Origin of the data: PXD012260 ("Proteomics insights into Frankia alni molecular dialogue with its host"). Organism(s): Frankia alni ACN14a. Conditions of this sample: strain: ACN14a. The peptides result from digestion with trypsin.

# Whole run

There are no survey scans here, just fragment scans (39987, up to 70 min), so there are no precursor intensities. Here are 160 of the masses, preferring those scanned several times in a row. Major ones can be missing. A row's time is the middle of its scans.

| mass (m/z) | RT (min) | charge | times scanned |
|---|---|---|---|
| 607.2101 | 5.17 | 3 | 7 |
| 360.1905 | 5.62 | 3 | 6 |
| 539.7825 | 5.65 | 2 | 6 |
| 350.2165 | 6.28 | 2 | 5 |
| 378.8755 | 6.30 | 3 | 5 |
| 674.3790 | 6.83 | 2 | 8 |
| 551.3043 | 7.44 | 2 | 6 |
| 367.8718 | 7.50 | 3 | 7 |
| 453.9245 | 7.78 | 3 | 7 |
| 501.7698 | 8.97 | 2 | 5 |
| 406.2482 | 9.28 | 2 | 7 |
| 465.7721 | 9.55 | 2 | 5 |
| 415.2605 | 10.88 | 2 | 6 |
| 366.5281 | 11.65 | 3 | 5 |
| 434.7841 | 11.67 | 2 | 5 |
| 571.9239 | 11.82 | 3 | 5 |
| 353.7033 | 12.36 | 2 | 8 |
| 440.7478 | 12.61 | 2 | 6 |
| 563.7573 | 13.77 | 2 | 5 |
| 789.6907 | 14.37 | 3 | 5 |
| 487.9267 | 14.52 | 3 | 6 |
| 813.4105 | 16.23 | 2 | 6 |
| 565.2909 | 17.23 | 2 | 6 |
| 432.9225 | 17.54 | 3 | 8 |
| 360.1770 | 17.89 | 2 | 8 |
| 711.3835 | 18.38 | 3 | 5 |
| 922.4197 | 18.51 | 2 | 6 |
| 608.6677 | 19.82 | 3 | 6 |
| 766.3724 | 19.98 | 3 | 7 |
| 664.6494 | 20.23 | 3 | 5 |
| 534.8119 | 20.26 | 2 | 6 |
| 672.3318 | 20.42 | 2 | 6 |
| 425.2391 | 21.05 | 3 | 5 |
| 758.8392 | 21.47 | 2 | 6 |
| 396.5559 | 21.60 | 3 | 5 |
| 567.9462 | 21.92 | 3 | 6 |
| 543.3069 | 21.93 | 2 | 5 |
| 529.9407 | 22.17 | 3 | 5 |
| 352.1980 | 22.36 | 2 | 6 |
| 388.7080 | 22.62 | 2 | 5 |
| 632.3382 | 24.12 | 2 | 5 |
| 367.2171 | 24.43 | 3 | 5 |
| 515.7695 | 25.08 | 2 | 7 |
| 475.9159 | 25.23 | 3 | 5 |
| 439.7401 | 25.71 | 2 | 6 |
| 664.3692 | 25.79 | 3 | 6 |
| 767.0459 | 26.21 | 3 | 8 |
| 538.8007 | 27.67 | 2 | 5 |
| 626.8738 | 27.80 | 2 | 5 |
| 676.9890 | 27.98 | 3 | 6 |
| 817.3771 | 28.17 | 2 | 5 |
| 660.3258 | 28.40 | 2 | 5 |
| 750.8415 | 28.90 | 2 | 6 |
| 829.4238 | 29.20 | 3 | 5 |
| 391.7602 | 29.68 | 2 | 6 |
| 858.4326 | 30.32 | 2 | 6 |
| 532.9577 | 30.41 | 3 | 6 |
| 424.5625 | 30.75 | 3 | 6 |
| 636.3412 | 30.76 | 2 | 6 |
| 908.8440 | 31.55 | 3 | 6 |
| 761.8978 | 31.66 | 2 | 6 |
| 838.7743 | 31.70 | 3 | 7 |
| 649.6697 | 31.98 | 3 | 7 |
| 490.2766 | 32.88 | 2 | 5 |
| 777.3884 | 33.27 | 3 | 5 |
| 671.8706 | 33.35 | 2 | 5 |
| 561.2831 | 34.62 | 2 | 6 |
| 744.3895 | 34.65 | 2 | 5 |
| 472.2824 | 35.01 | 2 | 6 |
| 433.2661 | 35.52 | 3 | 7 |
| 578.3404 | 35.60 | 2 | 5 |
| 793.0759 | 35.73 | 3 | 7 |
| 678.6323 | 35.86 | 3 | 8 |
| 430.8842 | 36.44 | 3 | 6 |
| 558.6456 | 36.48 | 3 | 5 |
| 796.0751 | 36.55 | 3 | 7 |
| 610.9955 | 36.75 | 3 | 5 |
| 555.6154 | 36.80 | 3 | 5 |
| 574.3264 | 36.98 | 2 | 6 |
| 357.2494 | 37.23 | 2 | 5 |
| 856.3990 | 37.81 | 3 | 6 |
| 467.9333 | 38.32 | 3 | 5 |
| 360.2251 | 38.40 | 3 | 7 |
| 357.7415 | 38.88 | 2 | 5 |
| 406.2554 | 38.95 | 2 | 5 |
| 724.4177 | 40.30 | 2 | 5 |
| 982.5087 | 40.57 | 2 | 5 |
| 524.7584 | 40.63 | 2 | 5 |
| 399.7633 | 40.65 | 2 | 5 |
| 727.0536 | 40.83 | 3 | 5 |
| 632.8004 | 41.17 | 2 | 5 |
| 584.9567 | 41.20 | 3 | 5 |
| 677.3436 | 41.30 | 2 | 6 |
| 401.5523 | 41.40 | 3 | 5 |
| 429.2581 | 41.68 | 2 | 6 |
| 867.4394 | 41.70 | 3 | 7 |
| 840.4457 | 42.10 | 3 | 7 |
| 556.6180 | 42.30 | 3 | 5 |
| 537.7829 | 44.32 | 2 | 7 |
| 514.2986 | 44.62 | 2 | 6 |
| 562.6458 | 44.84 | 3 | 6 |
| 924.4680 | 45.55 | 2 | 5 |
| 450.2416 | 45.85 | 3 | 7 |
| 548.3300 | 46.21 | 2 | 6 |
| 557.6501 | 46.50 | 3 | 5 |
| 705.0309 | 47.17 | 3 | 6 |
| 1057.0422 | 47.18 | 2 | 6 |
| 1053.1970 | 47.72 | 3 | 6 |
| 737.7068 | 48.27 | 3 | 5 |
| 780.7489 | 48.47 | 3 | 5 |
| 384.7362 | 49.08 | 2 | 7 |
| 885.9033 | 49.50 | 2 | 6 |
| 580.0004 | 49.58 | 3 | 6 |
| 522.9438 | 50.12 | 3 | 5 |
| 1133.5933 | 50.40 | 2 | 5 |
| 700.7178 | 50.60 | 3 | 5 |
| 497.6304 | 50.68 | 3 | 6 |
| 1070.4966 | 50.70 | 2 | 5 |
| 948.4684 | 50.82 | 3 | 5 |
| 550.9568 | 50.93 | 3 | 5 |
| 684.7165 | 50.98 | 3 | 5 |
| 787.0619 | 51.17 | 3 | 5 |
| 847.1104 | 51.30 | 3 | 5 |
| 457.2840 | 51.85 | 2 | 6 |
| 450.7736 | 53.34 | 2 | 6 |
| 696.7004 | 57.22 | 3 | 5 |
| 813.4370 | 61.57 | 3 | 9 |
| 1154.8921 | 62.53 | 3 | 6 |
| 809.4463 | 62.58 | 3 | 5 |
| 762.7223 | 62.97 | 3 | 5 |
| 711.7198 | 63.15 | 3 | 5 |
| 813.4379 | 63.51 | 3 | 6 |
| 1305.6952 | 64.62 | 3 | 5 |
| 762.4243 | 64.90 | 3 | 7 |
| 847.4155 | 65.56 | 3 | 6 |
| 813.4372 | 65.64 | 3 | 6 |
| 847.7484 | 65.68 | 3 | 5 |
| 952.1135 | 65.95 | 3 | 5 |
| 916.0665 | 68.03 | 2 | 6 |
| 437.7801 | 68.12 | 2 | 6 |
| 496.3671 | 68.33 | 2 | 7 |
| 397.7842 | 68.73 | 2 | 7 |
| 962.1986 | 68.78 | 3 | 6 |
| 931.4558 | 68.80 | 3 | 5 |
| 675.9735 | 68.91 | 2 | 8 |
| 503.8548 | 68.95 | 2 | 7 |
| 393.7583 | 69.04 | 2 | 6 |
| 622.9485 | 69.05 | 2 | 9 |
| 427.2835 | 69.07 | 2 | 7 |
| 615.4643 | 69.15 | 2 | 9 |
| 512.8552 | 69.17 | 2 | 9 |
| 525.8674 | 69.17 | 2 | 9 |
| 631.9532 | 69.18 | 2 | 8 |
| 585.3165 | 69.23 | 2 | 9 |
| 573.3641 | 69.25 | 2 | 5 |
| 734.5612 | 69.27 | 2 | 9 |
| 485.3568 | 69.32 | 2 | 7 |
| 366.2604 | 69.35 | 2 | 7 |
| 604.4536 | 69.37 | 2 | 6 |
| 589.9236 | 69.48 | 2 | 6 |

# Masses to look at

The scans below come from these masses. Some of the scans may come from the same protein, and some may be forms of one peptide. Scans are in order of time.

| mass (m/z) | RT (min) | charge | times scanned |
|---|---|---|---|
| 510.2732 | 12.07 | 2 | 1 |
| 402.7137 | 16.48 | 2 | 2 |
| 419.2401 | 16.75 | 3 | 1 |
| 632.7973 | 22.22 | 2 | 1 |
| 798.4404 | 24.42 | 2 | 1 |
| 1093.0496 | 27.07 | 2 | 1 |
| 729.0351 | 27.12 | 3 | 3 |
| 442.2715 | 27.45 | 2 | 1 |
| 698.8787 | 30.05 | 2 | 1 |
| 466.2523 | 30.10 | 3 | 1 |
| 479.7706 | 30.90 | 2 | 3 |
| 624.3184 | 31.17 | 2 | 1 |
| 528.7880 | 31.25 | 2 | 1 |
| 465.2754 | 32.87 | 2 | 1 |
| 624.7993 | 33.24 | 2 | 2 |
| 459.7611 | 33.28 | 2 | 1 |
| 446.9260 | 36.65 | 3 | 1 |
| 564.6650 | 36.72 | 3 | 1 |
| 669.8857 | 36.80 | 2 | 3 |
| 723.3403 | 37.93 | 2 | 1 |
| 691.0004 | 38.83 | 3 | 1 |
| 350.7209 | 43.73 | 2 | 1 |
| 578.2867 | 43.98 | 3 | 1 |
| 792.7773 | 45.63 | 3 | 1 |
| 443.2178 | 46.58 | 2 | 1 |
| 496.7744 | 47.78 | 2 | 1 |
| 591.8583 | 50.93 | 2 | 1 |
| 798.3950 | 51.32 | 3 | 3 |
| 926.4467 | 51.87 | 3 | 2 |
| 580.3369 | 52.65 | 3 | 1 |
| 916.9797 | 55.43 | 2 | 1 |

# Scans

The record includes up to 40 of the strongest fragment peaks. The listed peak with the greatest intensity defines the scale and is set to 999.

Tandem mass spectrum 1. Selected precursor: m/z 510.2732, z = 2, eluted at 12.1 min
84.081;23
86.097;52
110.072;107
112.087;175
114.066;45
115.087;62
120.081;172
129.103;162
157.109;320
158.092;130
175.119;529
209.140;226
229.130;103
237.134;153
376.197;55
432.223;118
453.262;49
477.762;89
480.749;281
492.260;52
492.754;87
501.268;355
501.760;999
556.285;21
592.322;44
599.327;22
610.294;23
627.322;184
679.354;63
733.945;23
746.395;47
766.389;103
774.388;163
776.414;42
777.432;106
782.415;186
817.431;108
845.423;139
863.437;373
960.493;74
Candidate sequences:
1. RPSSAGAFAR - 0.99
Annotated peaks:
112.087  imm R-NH3
120.081  imm F
157.109  y1-H2O
158.092  y1-NH3
175.119  y1
229.130  y2-NH3
237.134  b2-NH3
376.197  y3-NH3
432.223  y9^2+
501.268  p-H2O^2+
501.760  p-NH3^2+
556.285  b6
592.322  y6
599.327  a7
610.294  b7-NH3
627.322  b7
679.354  y7
746.395  a8
766.389  y8
774.388  b8
817.431  a9
845.423  b9
863.437  y9

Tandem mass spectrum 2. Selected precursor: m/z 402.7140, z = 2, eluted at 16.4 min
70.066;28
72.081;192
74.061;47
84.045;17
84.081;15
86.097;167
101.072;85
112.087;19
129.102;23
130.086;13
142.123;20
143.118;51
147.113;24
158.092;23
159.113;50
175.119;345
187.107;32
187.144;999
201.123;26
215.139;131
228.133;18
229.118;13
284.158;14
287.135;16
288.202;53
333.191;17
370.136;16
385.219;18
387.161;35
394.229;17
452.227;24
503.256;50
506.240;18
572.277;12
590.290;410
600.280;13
Candidate sequences:
1. TLSVNDR - 0.95
Annotated peaks:
72.081  imm V
74.061  a1
86.097  imm L/I
112.087  imm R-NH3
158.092  y1-NH3
159.113  internal SV-CO
175.119  y1
187.107  internal SV
187.144  a2
201.123  internal LS
215.139  b2
284.158  b3-H2O
287.135  y5-NH3^2+
387.161  y3-NH3
503.256  y4
572.277  y5-H2O
590.290  y5

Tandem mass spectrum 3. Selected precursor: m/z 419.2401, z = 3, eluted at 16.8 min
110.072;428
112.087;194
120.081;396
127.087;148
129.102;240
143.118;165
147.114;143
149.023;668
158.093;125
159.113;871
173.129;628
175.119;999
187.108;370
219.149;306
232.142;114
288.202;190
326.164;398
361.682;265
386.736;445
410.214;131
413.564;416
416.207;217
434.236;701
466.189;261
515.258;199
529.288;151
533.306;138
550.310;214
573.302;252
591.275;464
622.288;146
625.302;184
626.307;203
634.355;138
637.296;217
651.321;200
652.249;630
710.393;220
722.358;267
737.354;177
Candidate sequences:
1. RQMLPVRAER - 0.90
Annotated peaks:
112.087  imm R-NH3
158.093  y1-NH3
175.119  y1
413.564  p-NH3^3+
416.207  b3
529.288  b4
550.310  y9^2+
710.393  y6-NH3

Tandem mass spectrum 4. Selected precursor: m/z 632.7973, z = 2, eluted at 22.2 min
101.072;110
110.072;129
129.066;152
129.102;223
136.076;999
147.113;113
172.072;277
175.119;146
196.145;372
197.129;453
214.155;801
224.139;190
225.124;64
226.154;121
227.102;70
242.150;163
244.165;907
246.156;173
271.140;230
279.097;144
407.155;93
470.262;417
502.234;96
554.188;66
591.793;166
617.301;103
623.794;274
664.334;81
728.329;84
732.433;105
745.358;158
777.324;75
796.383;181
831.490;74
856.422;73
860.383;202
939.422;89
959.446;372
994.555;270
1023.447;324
Candidate sequences:
1. QIYDQM[Oxidation]PEPK - 0.99
Annotated peaks:
101.072  a1
129.102  y1-H2O
136.076  imm Y
147.113  y1
214.155  a2
224.139  b2-H2O
225.124  b2-NH3
226.154  y2-H2O
227.102  internal PE
242.150  b2
244.165  y2
279.097  internal YD
407.155  internal YDQ
470.262  y4
502.234  b4-H2O
554.188  internal YDQM[Oxidation]
617.301  y5
623.794  p-H2O^2+
728.329  y6-NH3
745.358  y6
777.324  b6-H2O
796.383  y7-CH4SO
860.383  y7
959.446  y8-CH4SO
1023.447  y8

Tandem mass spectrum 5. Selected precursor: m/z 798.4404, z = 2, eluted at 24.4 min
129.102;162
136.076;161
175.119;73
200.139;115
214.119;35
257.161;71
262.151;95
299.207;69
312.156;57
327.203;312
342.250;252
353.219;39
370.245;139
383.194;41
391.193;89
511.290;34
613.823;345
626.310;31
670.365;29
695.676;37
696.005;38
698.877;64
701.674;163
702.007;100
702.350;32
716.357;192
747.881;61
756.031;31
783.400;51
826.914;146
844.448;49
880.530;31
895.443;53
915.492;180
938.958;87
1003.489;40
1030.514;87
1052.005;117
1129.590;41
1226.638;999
Candidate sequences:
1. AKGIPVDAKPLDESR - 0.99
Annotated peaks:
175.119  y1
200.139  b2
257.161  b3
262.151  y2
299.207  internal KGI
312.156  internal PVD
342.250  a4
353.219  b4-NH3
370.245  b4
383.194  internal PVDA
391.193  y3
511.290  internal PVDAK
613.823  y11^2+
670.365  y12^2+
698.877  y13^2+
716.357  y6
844.448  y7
880.530  b9
915.492  y8
1030.514  y9
1129.590  y10
1226.638  y11

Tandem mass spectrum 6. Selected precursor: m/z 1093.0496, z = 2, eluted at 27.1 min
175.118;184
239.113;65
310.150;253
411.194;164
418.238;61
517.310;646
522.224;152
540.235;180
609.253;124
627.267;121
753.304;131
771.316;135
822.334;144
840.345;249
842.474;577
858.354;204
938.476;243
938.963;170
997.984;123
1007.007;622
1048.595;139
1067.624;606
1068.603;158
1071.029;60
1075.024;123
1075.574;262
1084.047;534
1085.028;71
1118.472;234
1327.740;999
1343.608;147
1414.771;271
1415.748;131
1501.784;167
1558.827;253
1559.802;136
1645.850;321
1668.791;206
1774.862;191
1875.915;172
Candidate sequences:
1. TAHTESGSSPYPKPIDVATAR - 0.99
Annotated peaks:
175.118  y1
239.113  internal HT
310.150  b3
411.194  b4
418.238  y4
517.310  y5
522.224  b5-H2O
540.235  b5
609.253  b6-H2O
627.267  b6
753.304  b8-H2O
771.316  b8
840.345  b9-H2O
842.474  y8
858.354  b9
938.476  y18^2+
997.984  y19-H2O^2+
1007.007  y19^2+
1067.624  y10
1084.047  p-H2O^2+
1118.472  b11
1327.740  y12
1343.608  b13
1414.771  y13
1501.784  y14
1558.827  y15
1645.850  y16
1668.791  b16
1774.862  y17
1875.915  y18

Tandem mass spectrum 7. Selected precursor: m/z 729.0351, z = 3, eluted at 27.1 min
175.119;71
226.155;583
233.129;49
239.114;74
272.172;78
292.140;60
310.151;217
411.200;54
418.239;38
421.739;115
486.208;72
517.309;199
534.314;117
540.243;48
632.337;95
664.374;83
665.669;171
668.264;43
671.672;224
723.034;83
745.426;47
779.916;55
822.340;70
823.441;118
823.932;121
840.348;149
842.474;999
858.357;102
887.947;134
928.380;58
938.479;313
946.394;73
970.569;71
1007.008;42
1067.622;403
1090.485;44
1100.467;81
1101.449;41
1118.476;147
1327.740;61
Same neutral mass as scan 6, in a different charge state and at about the same time. Shared peaks include that scan's y1, y4, y5, y8, y10, y12, y18^2+ and y19^2+.
Candidate sequences:
1. TAHTESGSSPYPKPIDVATAR - 0.99
Annotated peaks:
175.119  y1
226.155  internal PK
239.114  internal HT
292.140  b3-H2O
310.151  b3
411.200  b4
418.239  y4
421.739  y8^2+
517.309  y5
534.314  y10^2+
540.243  b5
632.337  y6
664.374  y12^2+
671.672  y19^3+
723.034  p-H2O^3+
745.426  y7
779.916  y15^2+
840.348  b9-H2O
842.474  y8
858.357  b9
887.947  y17^2+
938.479  y18^2+
970.569  y9
1007.008  y19^2+
1067.622  y10
1090.485  a11
1100.467  b11-H2O
1118.476  b11
1327.740  y12

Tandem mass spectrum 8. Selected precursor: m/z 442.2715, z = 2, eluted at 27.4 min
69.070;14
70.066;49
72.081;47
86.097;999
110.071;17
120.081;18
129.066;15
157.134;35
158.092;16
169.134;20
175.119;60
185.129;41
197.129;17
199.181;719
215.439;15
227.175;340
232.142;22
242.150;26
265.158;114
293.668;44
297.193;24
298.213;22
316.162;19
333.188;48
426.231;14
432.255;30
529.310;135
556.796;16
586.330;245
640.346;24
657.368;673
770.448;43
Candidate sequences:
1. ILAGPVTGR - 0.99
Annotated peaks:
70.066  imm P
72.081  imm V
86.097  imm L/I
129.066  internal AG
157.134  internal LA-CO
158.092  y1-NH3
169.134  internal PV-CO
175.119  y1
185.129  internal LA
197.129  internal PV
199.181  a2
227.175  b2
232.142  y2
242.150  internal LAG
265.158  y5^2+
293.668  y6^2+
298.213  b3
316.162  y3-NH3
333.188  y3
432.255  y4
529.310  y5
586.330  y6
640.346  y7-NH3
657.368  y7
770.448  y8

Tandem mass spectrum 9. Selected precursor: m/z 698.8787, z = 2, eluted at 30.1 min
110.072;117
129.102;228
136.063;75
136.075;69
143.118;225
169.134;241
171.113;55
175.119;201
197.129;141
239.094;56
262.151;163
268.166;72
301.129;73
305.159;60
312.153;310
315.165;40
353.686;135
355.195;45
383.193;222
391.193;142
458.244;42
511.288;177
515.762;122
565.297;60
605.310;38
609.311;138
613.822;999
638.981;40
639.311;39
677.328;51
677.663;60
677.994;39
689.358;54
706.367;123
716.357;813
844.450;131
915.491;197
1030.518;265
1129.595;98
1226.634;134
Compared with scan 5, the neutral mass is about 199.12 Da lighter. Shared peaks include that scan's y3, y6, y7, y8, y9, y10, y11 and y11^2+.
Candidate sequences:
1. GIPVDAKPLDESR - 0.99
Annotated peaks:
143.118  a2
169.134  internal PV-CO
171.113  b2
175.119  y1
197.129  internal PV
262.151  y2
268.166  b3
312.153  internal PVD
315.165  internal DAK
383.193  internal PVDA
391.193  y3
458.244  y8^2+
511.288  internal PVDAK
515.762  y9^2+
565.297  y10^2+
605.310  y11-NH3^2+
613.822  y11^2+
716.357  y6
844.450  y7
915.491  y8
1030.518  y9
1129.595  y10
1226.634  y11

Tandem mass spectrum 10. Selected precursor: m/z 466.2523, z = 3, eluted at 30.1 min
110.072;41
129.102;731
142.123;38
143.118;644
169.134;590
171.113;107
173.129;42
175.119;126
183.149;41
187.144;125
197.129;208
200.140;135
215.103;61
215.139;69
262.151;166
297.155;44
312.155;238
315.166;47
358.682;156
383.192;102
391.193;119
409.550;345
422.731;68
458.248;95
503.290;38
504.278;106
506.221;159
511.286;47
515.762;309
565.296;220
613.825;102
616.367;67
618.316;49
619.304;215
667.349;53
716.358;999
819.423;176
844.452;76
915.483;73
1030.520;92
Same neutral mass as scan 9, at another charge and at about the same time. Recurring here: scan 9's y6, y7, y8, y8^2+, y9, y9^2+, y10^2+ and y11^2+.
Candidate sequences:
1. GIPVDAKPLDESR - 0.99
Annotated peaks:
143.118  a2
169.134  internal PV-CO
171.113  b2
175.119  y1
197.129  internal PV
200.140  internal AK
215.103  internal VD
262.151  y2
312.155  internal PVD
315.166  internal DAK
358.682  y6^2+
383.192  internal PVDA
391.193  y3
409.550  y11^3+
422.731  y7^2+
458.248  y8^2+
506.221  y4
511.286  internal PVDAK
515.762  y9^2+
565.296  y10^2+
613.825  y11^2+
619.304  y5
716.358  y6
844.452  y7
915.483  y8
1030.520  y9

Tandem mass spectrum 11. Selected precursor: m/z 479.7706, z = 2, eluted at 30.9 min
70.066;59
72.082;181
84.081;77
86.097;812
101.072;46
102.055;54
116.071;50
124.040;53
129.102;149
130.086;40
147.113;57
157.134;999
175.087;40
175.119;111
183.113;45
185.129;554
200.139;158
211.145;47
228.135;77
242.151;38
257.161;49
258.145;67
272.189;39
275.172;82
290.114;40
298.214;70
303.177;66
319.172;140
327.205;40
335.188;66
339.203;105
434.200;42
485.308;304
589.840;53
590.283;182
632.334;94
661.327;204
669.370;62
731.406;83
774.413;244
Candidate sequences:
1. AILAGVDGSR - 0.99
Annotated peaks:
72.082  imm V
86.097  imm L/I
157.134  a2
175.119  y1
185.129  b2
242.151  internal LAG
298.214  b3
319.172  y3
434.200  y4
590.283  y6
661.327  y7
774.413  y8
Probably mixed in: NLVLTDGAR [z=2] - b2 228.135, y3 303.177, b3 327.205, y6 632.334, y7 731.406

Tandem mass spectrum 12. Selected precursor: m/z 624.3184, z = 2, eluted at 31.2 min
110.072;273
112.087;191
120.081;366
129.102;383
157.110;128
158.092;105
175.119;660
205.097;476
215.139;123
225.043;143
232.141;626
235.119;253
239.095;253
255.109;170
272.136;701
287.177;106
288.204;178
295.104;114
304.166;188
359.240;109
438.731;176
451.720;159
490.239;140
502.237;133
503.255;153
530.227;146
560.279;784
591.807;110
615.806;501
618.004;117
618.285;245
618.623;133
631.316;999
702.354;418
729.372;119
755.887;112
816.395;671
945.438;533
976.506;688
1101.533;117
Candidate sequences:
1. RDPNFVLC[Carbamidomethyl]AR - 0.90
Annotated peaks:
112.087  imm R-NH3
120.081  imm F
157.110  y1-H2O
158.092  y1-NH3
175.119  y1
255.109  b2-NH3
272.136  b2
502.237  y4-NH3
615.806  p-NH3^2+
729.372  b6
976.506  y8
Probably mixed in: FGVENAAGGVDGR [z=2] - b2 205.097, y2 232.141, b3 304.166, y5 503.255, y6 560.279, b6 618.285, y7 631.316, y8 702.354, y9 816.395, y10 945.438, y12 1101.533

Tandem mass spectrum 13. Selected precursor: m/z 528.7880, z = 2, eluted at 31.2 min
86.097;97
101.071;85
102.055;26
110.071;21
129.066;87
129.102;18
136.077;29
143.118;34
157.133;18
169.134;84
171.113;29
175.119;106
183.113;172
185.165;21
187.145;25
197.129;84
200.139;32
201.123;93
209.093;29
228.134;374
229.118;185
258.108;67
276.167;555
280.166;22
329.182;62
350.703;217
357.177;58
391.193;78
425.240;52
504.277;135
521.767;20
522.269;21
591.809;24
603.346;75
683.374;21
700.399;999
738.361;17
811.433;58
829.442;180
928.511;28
Candidate sequences:
1. GAVEPVLDTR - 0.99
Annotated peaks:
86.097  imm L/I
101.071  a2
102.055  imm E
129.066  b2
143.118  internal AV-CO
169.134  internal PV-CO
171.113  internal AV
175.119  y1
197.129  internal PV
200.139  a3
201.123  internal VE-CO
228.134  b3
229.118  internal VE
276.167  y2
329.182  a4
350.703  y6^2+
357.177  b4
391.193  y3
425.240  internal VEPV
504.277  y4
603.346  y5
683.374  y6-NH3
700.399  y6
811.433  y7-H2O
829.442  y7
928.511  y8

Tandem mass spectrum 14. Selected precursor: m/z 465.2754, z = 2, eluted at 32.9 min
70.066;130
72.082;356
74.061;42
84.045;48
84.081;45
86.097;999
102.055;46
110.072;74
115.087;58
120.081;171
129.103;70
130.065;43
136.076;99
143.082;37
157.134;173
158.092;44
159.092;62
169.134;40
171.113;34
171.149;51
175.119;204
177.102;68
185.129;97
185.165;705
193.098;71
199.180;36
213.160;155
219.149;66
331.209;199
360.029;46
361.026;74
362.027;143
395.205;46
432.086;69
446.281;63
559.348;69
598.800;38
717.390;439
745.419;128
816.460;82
Candidate sequences:
1. LVGTLDGVR - 0.60
Annotated peaks:
72.082  imm V
74.061  imm T
86.097  imm L/I
158.092  y1-NH3
175.119  y1
185.165  a2
213.160  b2
331.209  y3
717.390  y7
816.460  y8

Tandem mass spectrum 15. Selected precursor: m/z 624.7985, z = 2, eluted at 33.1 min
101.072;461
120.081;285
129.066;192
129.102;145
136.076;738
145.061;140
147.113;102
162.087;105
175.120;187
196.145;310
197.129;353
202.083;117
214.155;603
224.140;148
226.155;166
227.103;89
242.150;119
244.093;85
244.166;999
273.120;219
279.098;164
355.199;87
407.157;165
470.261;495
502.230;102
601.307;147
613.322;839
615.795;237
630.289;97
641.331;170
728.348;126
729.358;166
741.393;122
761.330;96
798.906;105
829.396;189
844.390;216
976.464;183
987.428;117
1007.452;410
Compared with scan 4, this peptide measures about 16.00 Da lighter. Shared peaks include that scan's b2, y1, y2 and y4. Moved by the same mass: that scan's y5 to 601.307, y6 to 729.358, y7 to 844.390, y8 to 1007.452.
Candidate sequences:
1. QIYDQMPEPK - 0.99
Annotated peaks:
101.072  a1
129.102  y1-H2O
136.076  imm Y
147.113  y1
214.155  a2
224.140  b2-H2O
226.155  y2-H2O
227.103  internal PE
242.150  b2
244.093  internal DQ
244.166  y2
279.098  internal YD
355.199  y3-H2O
407.157  internal YDQ
470.261  y4
502.230  b4-H2O
601.307  y5
615.795  p-H2O^2+
630.289  b5-H2O
729.358  y6
761.330  b6-H2O
844.390  y7
987.428  b8-H2O
1007.452  y8

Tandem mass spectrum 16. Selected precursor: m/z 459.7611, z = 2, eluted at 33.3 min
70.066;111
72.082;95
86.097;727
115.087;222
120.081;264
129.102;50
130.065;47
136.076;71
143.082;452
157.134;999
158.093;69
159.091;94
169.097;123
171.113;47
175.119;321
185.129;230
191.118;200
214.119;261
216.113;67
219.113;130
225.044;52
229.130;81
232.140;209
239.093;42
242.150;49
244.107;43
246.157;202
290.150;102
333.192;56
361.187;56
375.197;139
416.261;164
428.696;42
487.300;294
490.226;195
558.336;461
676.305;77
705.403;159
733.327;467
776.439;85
Candidate sequences:
1. AAAFAAGLAR - 0.99
Annotated peaks:
86.097  imm L/I
115.087  a2
120.081  imm F
143.082  b2
158.093  y1-NH3
171.113  internal GL
175.119  y1
191.118  internal AF-CO
214.119  b3
219.113  internal AF
229.130  y2-NH3
246.157  y2
290.150  internal AAF
333.192  a4
361.187  b4
416.261  y4
487.300  y5
558.336  y6
705.403  y7
776.439  y8
Probably mixed in: ALGWDEAR [z=2] - b2 185.129, b3 242.150, y3 375.197, y4 490.226, y5 676.305, y6 733.327

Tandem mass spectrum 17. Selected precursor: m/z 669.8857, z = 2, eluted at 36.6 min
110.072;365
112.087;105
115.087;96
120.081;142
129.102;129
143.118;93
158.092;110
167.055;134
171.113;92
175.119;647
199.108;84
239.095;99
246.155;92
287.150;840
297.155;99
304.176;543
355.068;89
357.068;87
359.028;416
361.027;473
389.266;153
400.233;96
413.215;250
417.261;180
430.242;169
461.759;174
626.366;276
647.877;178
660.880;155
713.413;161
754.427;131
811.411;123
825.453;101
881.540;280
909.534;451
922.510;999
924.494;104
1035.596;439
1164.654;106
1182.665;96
Candidate sequences:
1. FRIPAGAPVPTGR - 0.99
Annotated peaks:
112.087  imm R-NH3
120.081  imm F
158.092  y1-NH3
171.113  internal PT-CO
175.119  y1
199.108  internal PT
287.150  b2-NH3
297.155  internal PAGA
304.176  b2
389.266  a3
400.233  b3-NH3
413.215  y4-NH3
417.261  b3
430.242  y4
461.759  y10^2+
626.366  y6
660.880  p-H2O^2+
713.413  b7
754.427  y8
825.453  y9
881.540  a9
909.534  b9
922.510  y10
1035.596  y11
1164.654  b12

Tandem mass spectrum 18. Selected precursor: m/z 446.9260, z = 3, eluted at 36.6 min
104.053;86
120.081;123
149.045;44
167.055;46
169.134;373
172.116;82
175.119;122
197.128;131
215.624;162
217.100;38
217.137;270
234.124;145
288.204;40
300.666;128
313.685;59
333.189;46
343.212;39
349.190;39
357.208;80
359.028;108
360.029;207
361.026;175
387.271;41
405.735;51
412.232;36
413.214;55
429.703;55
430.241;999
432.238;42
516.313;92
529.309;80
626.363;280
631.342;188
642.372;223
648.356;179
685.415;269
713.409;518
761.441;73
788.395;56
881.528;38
The same neutral mass as scan 17, in a different charge state and at about the same time. The peaks in common include that scan's b7, y1, y4 and y6.
Candidate sequences:
1. FRIPAGAPVPTGR - 0.99
Annotated peaks:
120.081  imm F
169.134  internal PV-CO
175.119  y1
197.128  internal PV
215.624  y4^2+
313.685  y6^2+
333.189  y3
357.208  b7^2+
405.735  b8^2+
412.232  y4-H2O
413.214  y4-NH3
430.241  y4
529.309  y5
626.363  y6
642.372  b6
685.415  a7
713.409  b7

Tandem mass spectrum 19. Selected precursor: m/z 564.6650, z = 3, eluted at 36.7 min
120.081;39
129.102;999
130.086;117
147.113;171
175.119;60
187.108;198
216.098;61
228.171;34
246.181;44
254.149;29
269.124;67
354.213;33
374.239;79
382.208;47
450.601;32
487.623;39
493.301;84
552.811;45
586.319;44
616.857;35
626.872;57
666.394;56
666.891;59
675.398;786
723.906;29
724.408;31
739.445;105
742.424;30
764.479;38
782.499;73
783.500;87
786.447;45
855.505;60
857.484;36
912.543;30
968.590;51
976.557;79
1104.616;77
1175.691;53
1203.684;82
Candidate sequences:
1. DVKPGNLLLRPDGAVK - 0.99
Annotated peaks:
129.102  y1-H2O
130.086  y1-NH3
147.113  y1
187.108  a2
228.171  y2-H2O
246.181  y2
269.124  internal PGN
374.239  y4
382.208  internal PGNL
450.601  y13^3+
493.301  y14^3+
586.319  y6
626.872  y12^2+
666.394  y13-H2O^2+
666.891  y13-NH3^2+
675.398  y13^2+
723.906  b14^2+
724.408  b14^2+ iso1
739.445  y14^2+
742.424  y7
855.505  y8
968.590  y9

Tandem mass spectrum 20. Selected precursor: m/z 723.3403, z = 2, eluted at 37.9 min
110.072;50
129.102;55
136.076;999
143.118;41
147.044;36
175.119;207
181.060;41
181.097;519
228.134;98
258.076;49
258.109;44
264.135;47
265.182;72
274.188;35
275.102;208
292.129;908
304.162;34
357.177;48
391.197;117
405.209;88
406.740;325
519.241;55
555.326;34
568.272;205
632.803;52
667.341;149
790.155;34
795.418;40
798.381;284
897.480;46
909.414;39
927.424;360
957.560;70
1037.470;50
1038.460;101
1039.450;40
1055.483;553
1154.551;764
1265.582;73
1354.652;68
Candidate sequences:
1. YQVQEMVYTER - 0.99
Annotated peaks:
136.076  imm Y
175.119  y1
228.134  internal QV
258.109  internal QE
264.135  a2
275.102  b2-NH3
292.129  b2
304.162  y2
357.177  internal VQE
391.197  b3
405.209  y3
519.241  y8-H2O^2+
568.272  y4
632.803  y10-H2O^2+
667.341  y5
798.381  y6
909.414  y7-H2O
927.424  y7
1037.470  y8-H2O
1038.460  y8-NH3
1055.483  y8
1154.551  y9
1265.582  y10-NH3

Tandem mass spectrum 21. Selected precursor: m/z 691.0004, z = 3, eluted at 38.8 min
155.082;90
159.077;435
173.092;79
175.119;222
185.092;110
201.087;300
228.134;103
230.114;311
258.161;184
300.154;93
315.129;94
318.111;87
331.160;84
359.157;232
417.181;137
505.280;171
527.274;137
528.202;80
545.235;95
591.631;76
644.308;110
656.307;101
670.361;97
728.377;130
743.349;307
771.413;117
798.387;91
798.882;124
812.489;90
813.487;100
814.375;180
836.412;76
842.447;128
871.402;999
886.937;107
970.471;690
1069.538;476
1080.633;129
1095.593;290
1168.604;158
Candidate sequences:
1. SAAEVQADMVVVGASESAGHR - 0.99
Annotated peaks:
159.077  b2
173.092  internal AE-CO
175.119  y1
201.087  internal AE
228.134  internal VQ
230.114  b3
300.154  internal AEV
315.129  internal QAD
318.111  internal ADM
331.160  a4
359.157  b4
417.181  internal ADMV
527.274  y5
656.307  y6
743.349  y7
798.387  y16-H2O^2+
798.882  y16-NH3^2+
814.375  y8
871.402  y9
970.471  y10
1069.538  y11
1168.604  y12

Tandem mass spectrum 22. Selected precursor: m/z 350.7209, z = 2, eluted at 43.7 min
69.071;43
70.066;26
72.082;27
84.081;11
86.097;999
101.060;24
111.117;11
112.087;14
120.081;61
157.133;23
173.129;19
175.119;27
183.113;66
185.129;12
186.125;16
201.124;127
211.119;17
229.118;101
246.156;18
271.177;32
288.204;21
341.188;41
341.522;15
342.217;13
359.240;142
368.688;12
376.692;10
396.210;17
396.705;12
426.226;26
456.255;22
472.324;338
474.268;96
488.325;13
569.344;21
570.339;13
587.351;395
Candidate sequences: none found

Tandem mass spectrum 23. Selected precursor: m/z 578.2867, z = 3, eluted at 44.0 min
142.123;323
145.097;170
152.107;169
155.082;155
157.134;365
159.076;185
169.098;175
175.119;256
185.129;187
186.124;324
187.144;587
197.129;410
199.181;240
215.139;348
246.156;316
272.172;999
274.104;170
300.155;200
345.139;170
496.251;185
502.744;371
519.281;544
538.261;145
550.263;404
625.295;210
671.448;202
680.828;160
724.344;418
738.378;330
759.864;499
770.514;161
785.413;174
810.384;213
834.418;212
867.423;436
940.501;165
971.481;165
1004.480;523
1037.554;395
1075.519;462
Candidate sequences:
1. LTASADVAHEIEAYSR - 0.99
Annotated peaks:
159.076  internal AS
175.119  y1
187.144  a2
197.129  b2-H2O
215.139  b2
274.104  internal SAD
345.139  internal ASAD
496.251  y4
502.744  y8^2+
538.261  y9^2+
625.295  y5
680.828  y12^2+
724.344  y13^2+
738.378  y6
759.864  y14^2+
810.384  y15^2+
867.423  y7
1004.480  y8
1075.519  y9

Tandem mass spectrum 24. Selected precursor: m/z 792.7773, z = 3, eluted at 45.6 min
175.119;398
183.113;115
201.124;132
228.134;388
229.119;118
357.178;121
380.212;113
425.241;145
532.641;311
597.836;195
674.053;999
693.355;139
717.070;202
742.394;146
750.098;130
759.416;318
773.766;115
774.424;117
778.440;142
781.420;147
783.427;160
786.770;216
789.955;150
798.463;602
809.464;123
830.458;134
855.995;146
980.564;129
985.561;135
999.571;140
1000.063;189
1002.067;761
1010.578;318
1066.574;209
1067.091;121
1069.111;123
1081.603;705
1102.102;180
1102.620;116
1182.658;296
Against scan 13, the neutral mass is about 1319.75 Da heavier. Shared peaks include scan 13's b3, b4 and y1. Shifted by that mass, divided by the ion's charge: that scan's y6^2+ to 1010.578 (y19^2+ here).
Candidate sequences:
1. GAVEPVLDTRRPAAIAPPSVFGR - 0.90
Annotated peaks:
175.119  y1
201.124  internal VE-CO
228.134  b3
229.119  internal VE
357.178  b4
380.212  y7^2+
425.241  internal VEPV
597.836  b11^2+
717.070  y20^3+
742.394  y7-NH3
750.098  y21^3+
759.416  y7
781.420  b8
786.770  p-H2O^3+
789.955  y15-NH3^2+
798.463  y15^2+
809.464  b16^2+
830.458  y8
999.571  b20^2+
1002.067  y19-NH3^2+
1010.578  y19^2+
1066.574  y20-NH3^2+
1182.658  y12

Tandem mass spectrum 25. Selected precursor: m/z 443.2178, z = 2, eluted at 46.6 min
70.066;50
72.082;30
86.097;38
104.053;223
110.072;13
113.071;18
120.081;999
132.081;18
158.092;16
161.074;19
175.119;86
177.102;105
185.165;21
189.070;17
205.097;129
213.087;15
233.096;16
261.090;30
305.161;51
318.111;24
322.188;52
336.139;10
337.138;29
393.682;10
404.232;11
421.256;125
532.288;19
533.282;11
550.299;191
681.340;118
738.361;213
Candidate sequences:
1. FGMEVFR - 0.99
Annotated peaks:
72.082  imm V
104.053  imm M
120.081  imm F
158.092  y1-NH3
161.074  internal GM-CO
175.119  y1
177.102  a2
189.070  internal GM
205.097  b2
233.096  internal ME-CO
261.090  internal ME
305.161  y2-NH3
318.111  internal GME
322.188  y2
336.139  b3
404.232  y3-NH3
421.256  y3
532.288  y4-H2O
550.299  y4
681.340  y5
738.361  y6

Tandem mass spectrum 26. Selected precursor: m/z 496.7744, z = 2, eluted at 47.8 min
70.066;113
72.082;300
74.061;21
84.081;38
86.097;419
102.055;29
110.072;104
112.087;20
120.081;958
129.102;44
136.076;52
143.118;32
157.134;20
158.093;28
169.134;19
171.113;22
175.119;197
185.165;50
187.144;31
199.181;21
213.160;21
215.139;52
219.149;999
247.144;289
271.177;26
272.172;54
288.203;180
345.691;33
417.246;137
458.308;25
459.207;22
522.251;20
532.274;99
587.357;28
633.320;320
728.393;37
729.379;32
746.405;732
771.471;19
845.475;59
Candidate sequences:
1. FVLTDELR - 0.99
Annotated peaks:
72.082  imm V
74.061  imm T
86.097  imm L/I
102.055  imm E
112.087  imm R-NH3
120.081  imm F
158.093  y1-NH3
175.119  y1
185.165  internal VL-CO
187.144  internal LT-CO
213.160  internal VL
215.139  internal LT
219.149  a2
247.144  b2
271.177  y2-NH3
288.203  y2
417.246  y3
459.207  internal LTDE
532.274  y4
633.320  y5
728.393  y6-H2O
729.379  y6-NH3
746.405  y6
845.475  y7

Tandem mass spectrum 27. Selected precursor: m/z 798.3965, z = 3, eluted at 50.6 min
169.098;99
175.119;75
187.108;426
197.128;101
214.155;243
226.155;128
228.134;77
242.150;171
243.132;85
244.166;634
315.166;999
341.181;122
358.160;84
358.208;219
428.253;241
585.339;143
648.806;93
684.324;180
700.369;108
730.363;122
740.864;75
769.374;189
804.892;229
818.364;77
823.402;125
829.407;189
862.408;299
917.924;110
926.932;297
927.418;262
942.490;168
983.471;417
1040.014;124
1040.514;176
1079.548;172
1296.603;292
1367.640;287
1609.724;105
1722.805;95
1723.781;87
Candidate sequences:
1. SVQILEDAGLAGC[Carbamidomethyl]HLEDQVNPK - 0.99
Annotated peaks:
169.098  b2-H2O
187.108  b2
214.155  internal QI-CO
226.155  y2-H2O
228.134  internal VQ
242.150  internal QI
243.132  internal LE
244.166  y2
315.166  b3
341.181  y3-NH3
358.160  internal LED
358.208  y3
428.253  b4
585.339  y5
648.806  y11^2+
684.324  y12^2+
700.369  y6
740.864  y13^2+
769.374  y14^2+
804.892  y15^2+
829.407  y7
862.408  y16^2+
917.924  y17-H2O^2+
926.932  y17^2+
942.490  y8
983.471  y18^2+
1040.014  y19^2+
1040.514  y19^2+ iso1
1079.548  y9
1296.603  y11
1367.640  y12

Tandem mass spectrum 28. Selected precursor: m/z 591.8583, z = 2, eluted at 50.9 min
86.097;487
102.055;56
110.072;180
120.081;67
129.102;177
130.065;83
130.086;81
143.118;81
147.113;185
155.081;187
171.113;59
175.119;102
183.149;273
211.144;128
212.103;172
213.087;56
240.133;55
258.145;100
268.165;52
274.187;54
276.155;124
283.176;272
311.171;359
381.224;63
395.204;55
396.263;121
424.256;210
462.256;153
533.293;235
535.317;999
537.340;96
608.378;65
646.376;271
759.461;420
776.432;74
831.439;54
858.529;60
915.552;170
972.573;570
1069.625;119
Candidate sequences:
1. LPGGVLLASVEK - 0.99
Annotated peaks:
86.097  imm L/I
102.055  imm E
129.102  y1-H2O
130.086  y1-NH3
147.113  y1
155.081  internal PG
183.149  a2
211.144  b2
212.103  internal PGG
258.145  y2-H2O
268.165  b3
276.155  y2
311.171  internal PGGV
396.263  a5
424.256  b5
462.256  y4
533.293  y5
535.317  y11^2+
537.340  b6
646.376  y6
759.461  y7
858.529  y8
915.552  y9
972.573  y10
1069.625  y11

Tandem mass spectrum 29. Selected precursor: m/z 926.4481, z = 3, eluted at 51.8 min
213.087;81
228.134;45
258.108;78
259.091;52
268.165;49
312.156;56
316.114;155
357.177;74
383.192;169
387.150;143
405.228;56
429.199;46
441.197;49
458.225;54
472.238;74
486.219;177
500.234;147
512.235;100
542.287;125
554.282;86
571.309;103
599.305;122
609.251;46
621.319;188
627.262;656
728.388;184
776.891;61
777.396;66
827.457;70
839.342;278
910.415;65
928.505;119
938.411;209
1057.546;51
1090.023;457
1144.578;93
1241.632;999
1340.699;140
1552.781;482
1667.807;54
Candidate sequences:
1. VAGEEIPGLDEDPDVPSETVSVHMVR - 0.99
Annotated peaks:
213.087  internal DP
228.134  b3
258.108  internal AGE
259.091  internal EE
268.165  internal IPG
312.156  internal PDV
316.114  internal GEE
357.177  b4
383.192  internal PGLD
387.150  internal AGEE
405.228  y3
429.199  internal GEEI
458.225  a5
486.219  b5
512.235  internal PGLDE
542.287  y4
571.309  a6
599.305  b6
621.319  y11^2+
627.262  internal PGLDED
728.388  y6
776.891  y14^2+
777.396  y14^2+ iso1
827.457  y7
928.505  y8
1057.546  y9
1090.023  y20^2+
1144.578  y10
1241.632  y11
1340.699  y12
1552.781  y14
1667.807  y15

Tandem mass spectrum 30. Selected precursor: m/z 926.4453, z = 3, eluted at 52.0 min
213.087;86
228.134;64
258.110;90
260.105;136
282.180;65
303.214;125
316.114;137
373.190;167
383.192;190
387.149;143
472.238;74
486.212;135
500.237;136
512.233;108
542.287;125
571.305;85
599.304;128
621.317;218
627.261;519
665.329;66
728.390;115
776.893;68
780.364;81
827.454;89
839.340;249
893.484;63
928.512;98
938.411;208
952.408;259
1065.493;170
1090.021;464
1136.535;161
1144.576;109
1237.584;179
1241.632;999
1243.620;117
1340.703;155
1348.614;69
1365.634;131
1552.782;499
Same precursor as scan 29 and at about the same time. Recurring here: that scan's y8, y10, y11, y11^2+, y12, y14, y14^2+ and y20^2+.
Candidate sequences:
1. VAGEEIPGLDEDPDVPSETVSVHMVR - 0.90
Annotated peaks:
213.087  internal DP
228.134  b3
258.110  internal AGE
316.114  internal GEE
383.192  internal PGLD
387.149  internal AGEE
512.233  internal PGLDE
542.287  y4
571.305  a6
599.304  b6
621.317  y11^2+
627.261  internal PGLDED
728.390  y6
776.893  y14^2+
827.454  y7
928.512  y8
1090.021  y20^2+
1144.576  y10
1241.632  y11
1340.703  y12
1552.782  y14
Probably mixed in: VC[Carbamidomethyl]LLQTALGDDQGAYAR [z=2] - b2 260.105, b3 373.190, y7 780.364, y9 952.408, y10 1065.493, y11 1136.535, y12 1237.584, y13 1365.634

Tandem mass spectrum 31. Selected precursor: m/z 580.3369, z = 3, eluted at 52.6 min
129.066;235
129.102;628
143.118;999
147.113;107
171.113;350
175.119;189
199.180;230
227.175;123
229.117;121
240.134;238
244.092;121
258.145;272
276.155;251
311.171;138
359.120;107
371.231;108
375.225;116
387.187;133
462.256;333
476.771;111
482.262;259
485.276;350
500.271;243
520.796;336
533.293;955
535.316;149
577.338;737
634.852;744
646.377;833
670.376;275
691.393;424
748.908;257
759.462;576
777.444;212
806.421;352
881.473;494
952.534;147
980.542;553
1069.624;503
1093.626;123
Relative to scan 28, this peptide measures about 556.29 Da heavier. The peaks in common include scan 28's y1, y2, y4, y5, y6, y7, y11 and y11^2+. Shifted by that mass: scan 28's b5 to 980.542 (b10 here), b6 to 1093.626 (b11 here).
Candidate sequences:
1. GLEEKLPGGVLLASVEK - 0.99
Annotated peaks:
129.102  y1-H2O
143.118  a2
147.113  y1
171.113  b2
199.180  internal LL-CO
227.175  internal LL
229.117  internal VE
258.145  y2-H2O
276.155  y2
311.171  internal PGGV
371.231  y7-H2O^2+
375.225  y3
387.187  internal EEK
462.256  y4
482.262  b10-NH3^2+
500.271  internal LEEK
533.293  y5
535.316  y11^2+
646.377  y6
670.376  b6
759.462  y7
881.473  b9
980.542  b10
1069.624  y11
1093.626  b11

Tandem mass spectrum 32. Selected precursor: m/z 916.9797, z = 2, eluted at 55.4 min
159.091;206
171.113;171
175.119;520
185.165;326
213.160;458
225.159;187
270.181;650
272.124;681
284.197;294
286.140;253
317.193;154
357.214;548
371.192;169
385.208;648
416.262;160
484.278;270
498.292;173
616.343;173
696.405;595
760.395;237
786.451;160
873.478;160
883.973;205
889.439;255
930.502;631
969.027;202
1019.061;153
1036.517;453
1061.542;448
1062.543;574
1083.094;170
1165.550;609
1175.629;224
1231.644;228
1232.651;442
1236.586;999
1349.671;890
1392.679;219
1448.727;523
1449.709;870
Candidate sequences:
1. VGDIVLAEFENEQTLR - 0.90
Annotated peaks:
175.119  y1
272.124  b3
284.197  internal VLA
286.140  internal GDI
357.214  a4
385.208  b4
484.278  b5
760.395  y6
889.439  y7
1165.550  y9
1236.586  y10
1349.671  y11
1448.727  y12

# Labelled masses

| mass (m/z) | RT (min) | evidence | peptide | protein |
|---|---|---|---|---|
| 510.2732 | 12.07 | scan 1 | RPSSAGAFAR | pknA |
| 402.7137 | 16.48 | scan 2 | TLSVNDR | nuoB |
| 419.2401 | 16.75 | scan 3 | RQMLPVRAER | DUF3501 domain-containing protein (Q0RFI8) |
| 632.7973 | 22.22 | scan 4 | QIYDQM[Oxidation]PEPK | nuoB |
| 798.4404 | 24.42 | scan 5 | AKGIPVDAKPLDESR | nuoB |
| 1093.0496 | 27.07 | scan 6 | TAHTESGSSPYPKPIDVATAR | nuoB |
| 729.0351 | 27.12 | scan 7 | TAHTESGSSPYPKPIDVATAR | nuoB |
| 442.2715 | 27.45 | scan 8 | ILAGPVTGR | nuoB |
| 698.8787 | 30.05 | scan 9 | GIPVDAKPLDESR | nuoB |
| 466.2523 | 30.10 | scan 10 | GIPVDAKPLDESR | nuoB |
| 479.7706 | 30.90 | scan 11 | AILAGVDGSR | UspA domain-containing protein (Q0RED7) |
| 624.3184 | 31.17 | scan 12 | RDPNFVLC[Carbamidomethyl]AR | prpB |
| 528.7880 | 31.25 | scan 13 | GAVEPVLDTR | nuoB |
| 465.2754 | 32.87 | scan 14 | LVGTLDGVR (uncertain) | cysC, if the peptide is right |
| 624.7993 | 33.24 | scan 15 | QIYDQMPEPK | nuoB |
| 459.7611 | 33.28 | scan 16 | AAAFAAGLAR | UspA domain-containing protein (Q0RED7) |
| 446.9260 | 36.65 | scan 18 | FRIPAGAPVPTGR | nuoB |
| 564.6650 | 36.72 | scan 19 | DVKPGNLLLRPDGAVK | pknA |
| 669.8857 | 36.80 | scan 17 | FRIPAGAPVPTGR | nuoB |
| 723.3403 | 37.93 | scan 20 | YQVQEMVYTER | DUF3501 domain-containing protein (Q0RFI8) |
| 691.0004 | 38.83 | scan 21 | SAAEVQADMVVVGASESAGHR | UspA domain-containing protein (Q0RED7) |
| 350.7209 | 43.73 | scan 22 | unlabelled | - |
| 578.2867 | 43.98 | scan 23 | LTASADVAHEIEAYSR | DUF3501 domain-containing protein (Q0RFI8) |
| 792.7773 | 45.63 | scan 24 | GAVEPVLDTRRPAAIAPPSVFGR | nuoB |
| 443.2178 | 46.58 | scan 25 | FGMEVFR | nuoB |
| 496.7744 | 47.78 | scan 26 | FVLTDELR | DUF3501 domain-containing protein (Q0RFI8) |
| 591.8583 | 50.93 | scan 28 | LPGGVLLASVEK | nuoB |
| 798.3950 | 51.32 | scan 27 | SVQILEDAGLAGC[Carbamidomethyl]HLEDQVNPK | prpB |
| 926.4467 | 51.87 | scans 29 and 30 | VAGEEIPGLDEDPDVPSETVSVHMVR | DUF3501 domain-containing protein (Q0RFI8) |
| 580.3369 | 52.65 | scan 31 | GLEEKLPGGVLLASVEK | nuoB |
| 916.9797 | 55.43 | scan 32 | VGDIVLAEFENEQTLR | DUF3501 domain-containing protein (Q0RFI8) |

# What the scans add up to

- Scans 1 and 19: 2 peptides of non-specific serine/threonine protein kinase (pknA, Q0RB11). These scans cover residues 157-172 and 276-285 of its 556 residues.
- Scans 2, 4, 5, 6, 7, 8, 9, 10, 13, 15, 17, 18, 24, 25, 28 and 31: 12 peptides of NADH-quinone oxidoreductase subunit B (nuoB, Q0RRW7). These scans cover residues 2-18, 55-61, 86-95, 150-179, 191-197 and 200-250 of its 281 residues.
- Scans 3, 20, 23, 26, 29, 30 and 32: 6 peptides of DUF3501 domain-containing protein (FRAAL5115, Q0RFI8). These scans cover residues 24-33, 37-79 and 124-157 of its 198 residues.
- Scans 11, 16 and 21: 3 peptides of UspA domain-containing protein (FRAAL5540, Q0RED7). These scans cover residues 24-33, 38-47 and 118-138 of its 159 residues.
- Scans 12 and 27: 2 peptides of Methylisocitrate lyase (prpB, Q0RFS9). These scans cover residues 103-124 and 152-161 of its 304 residues.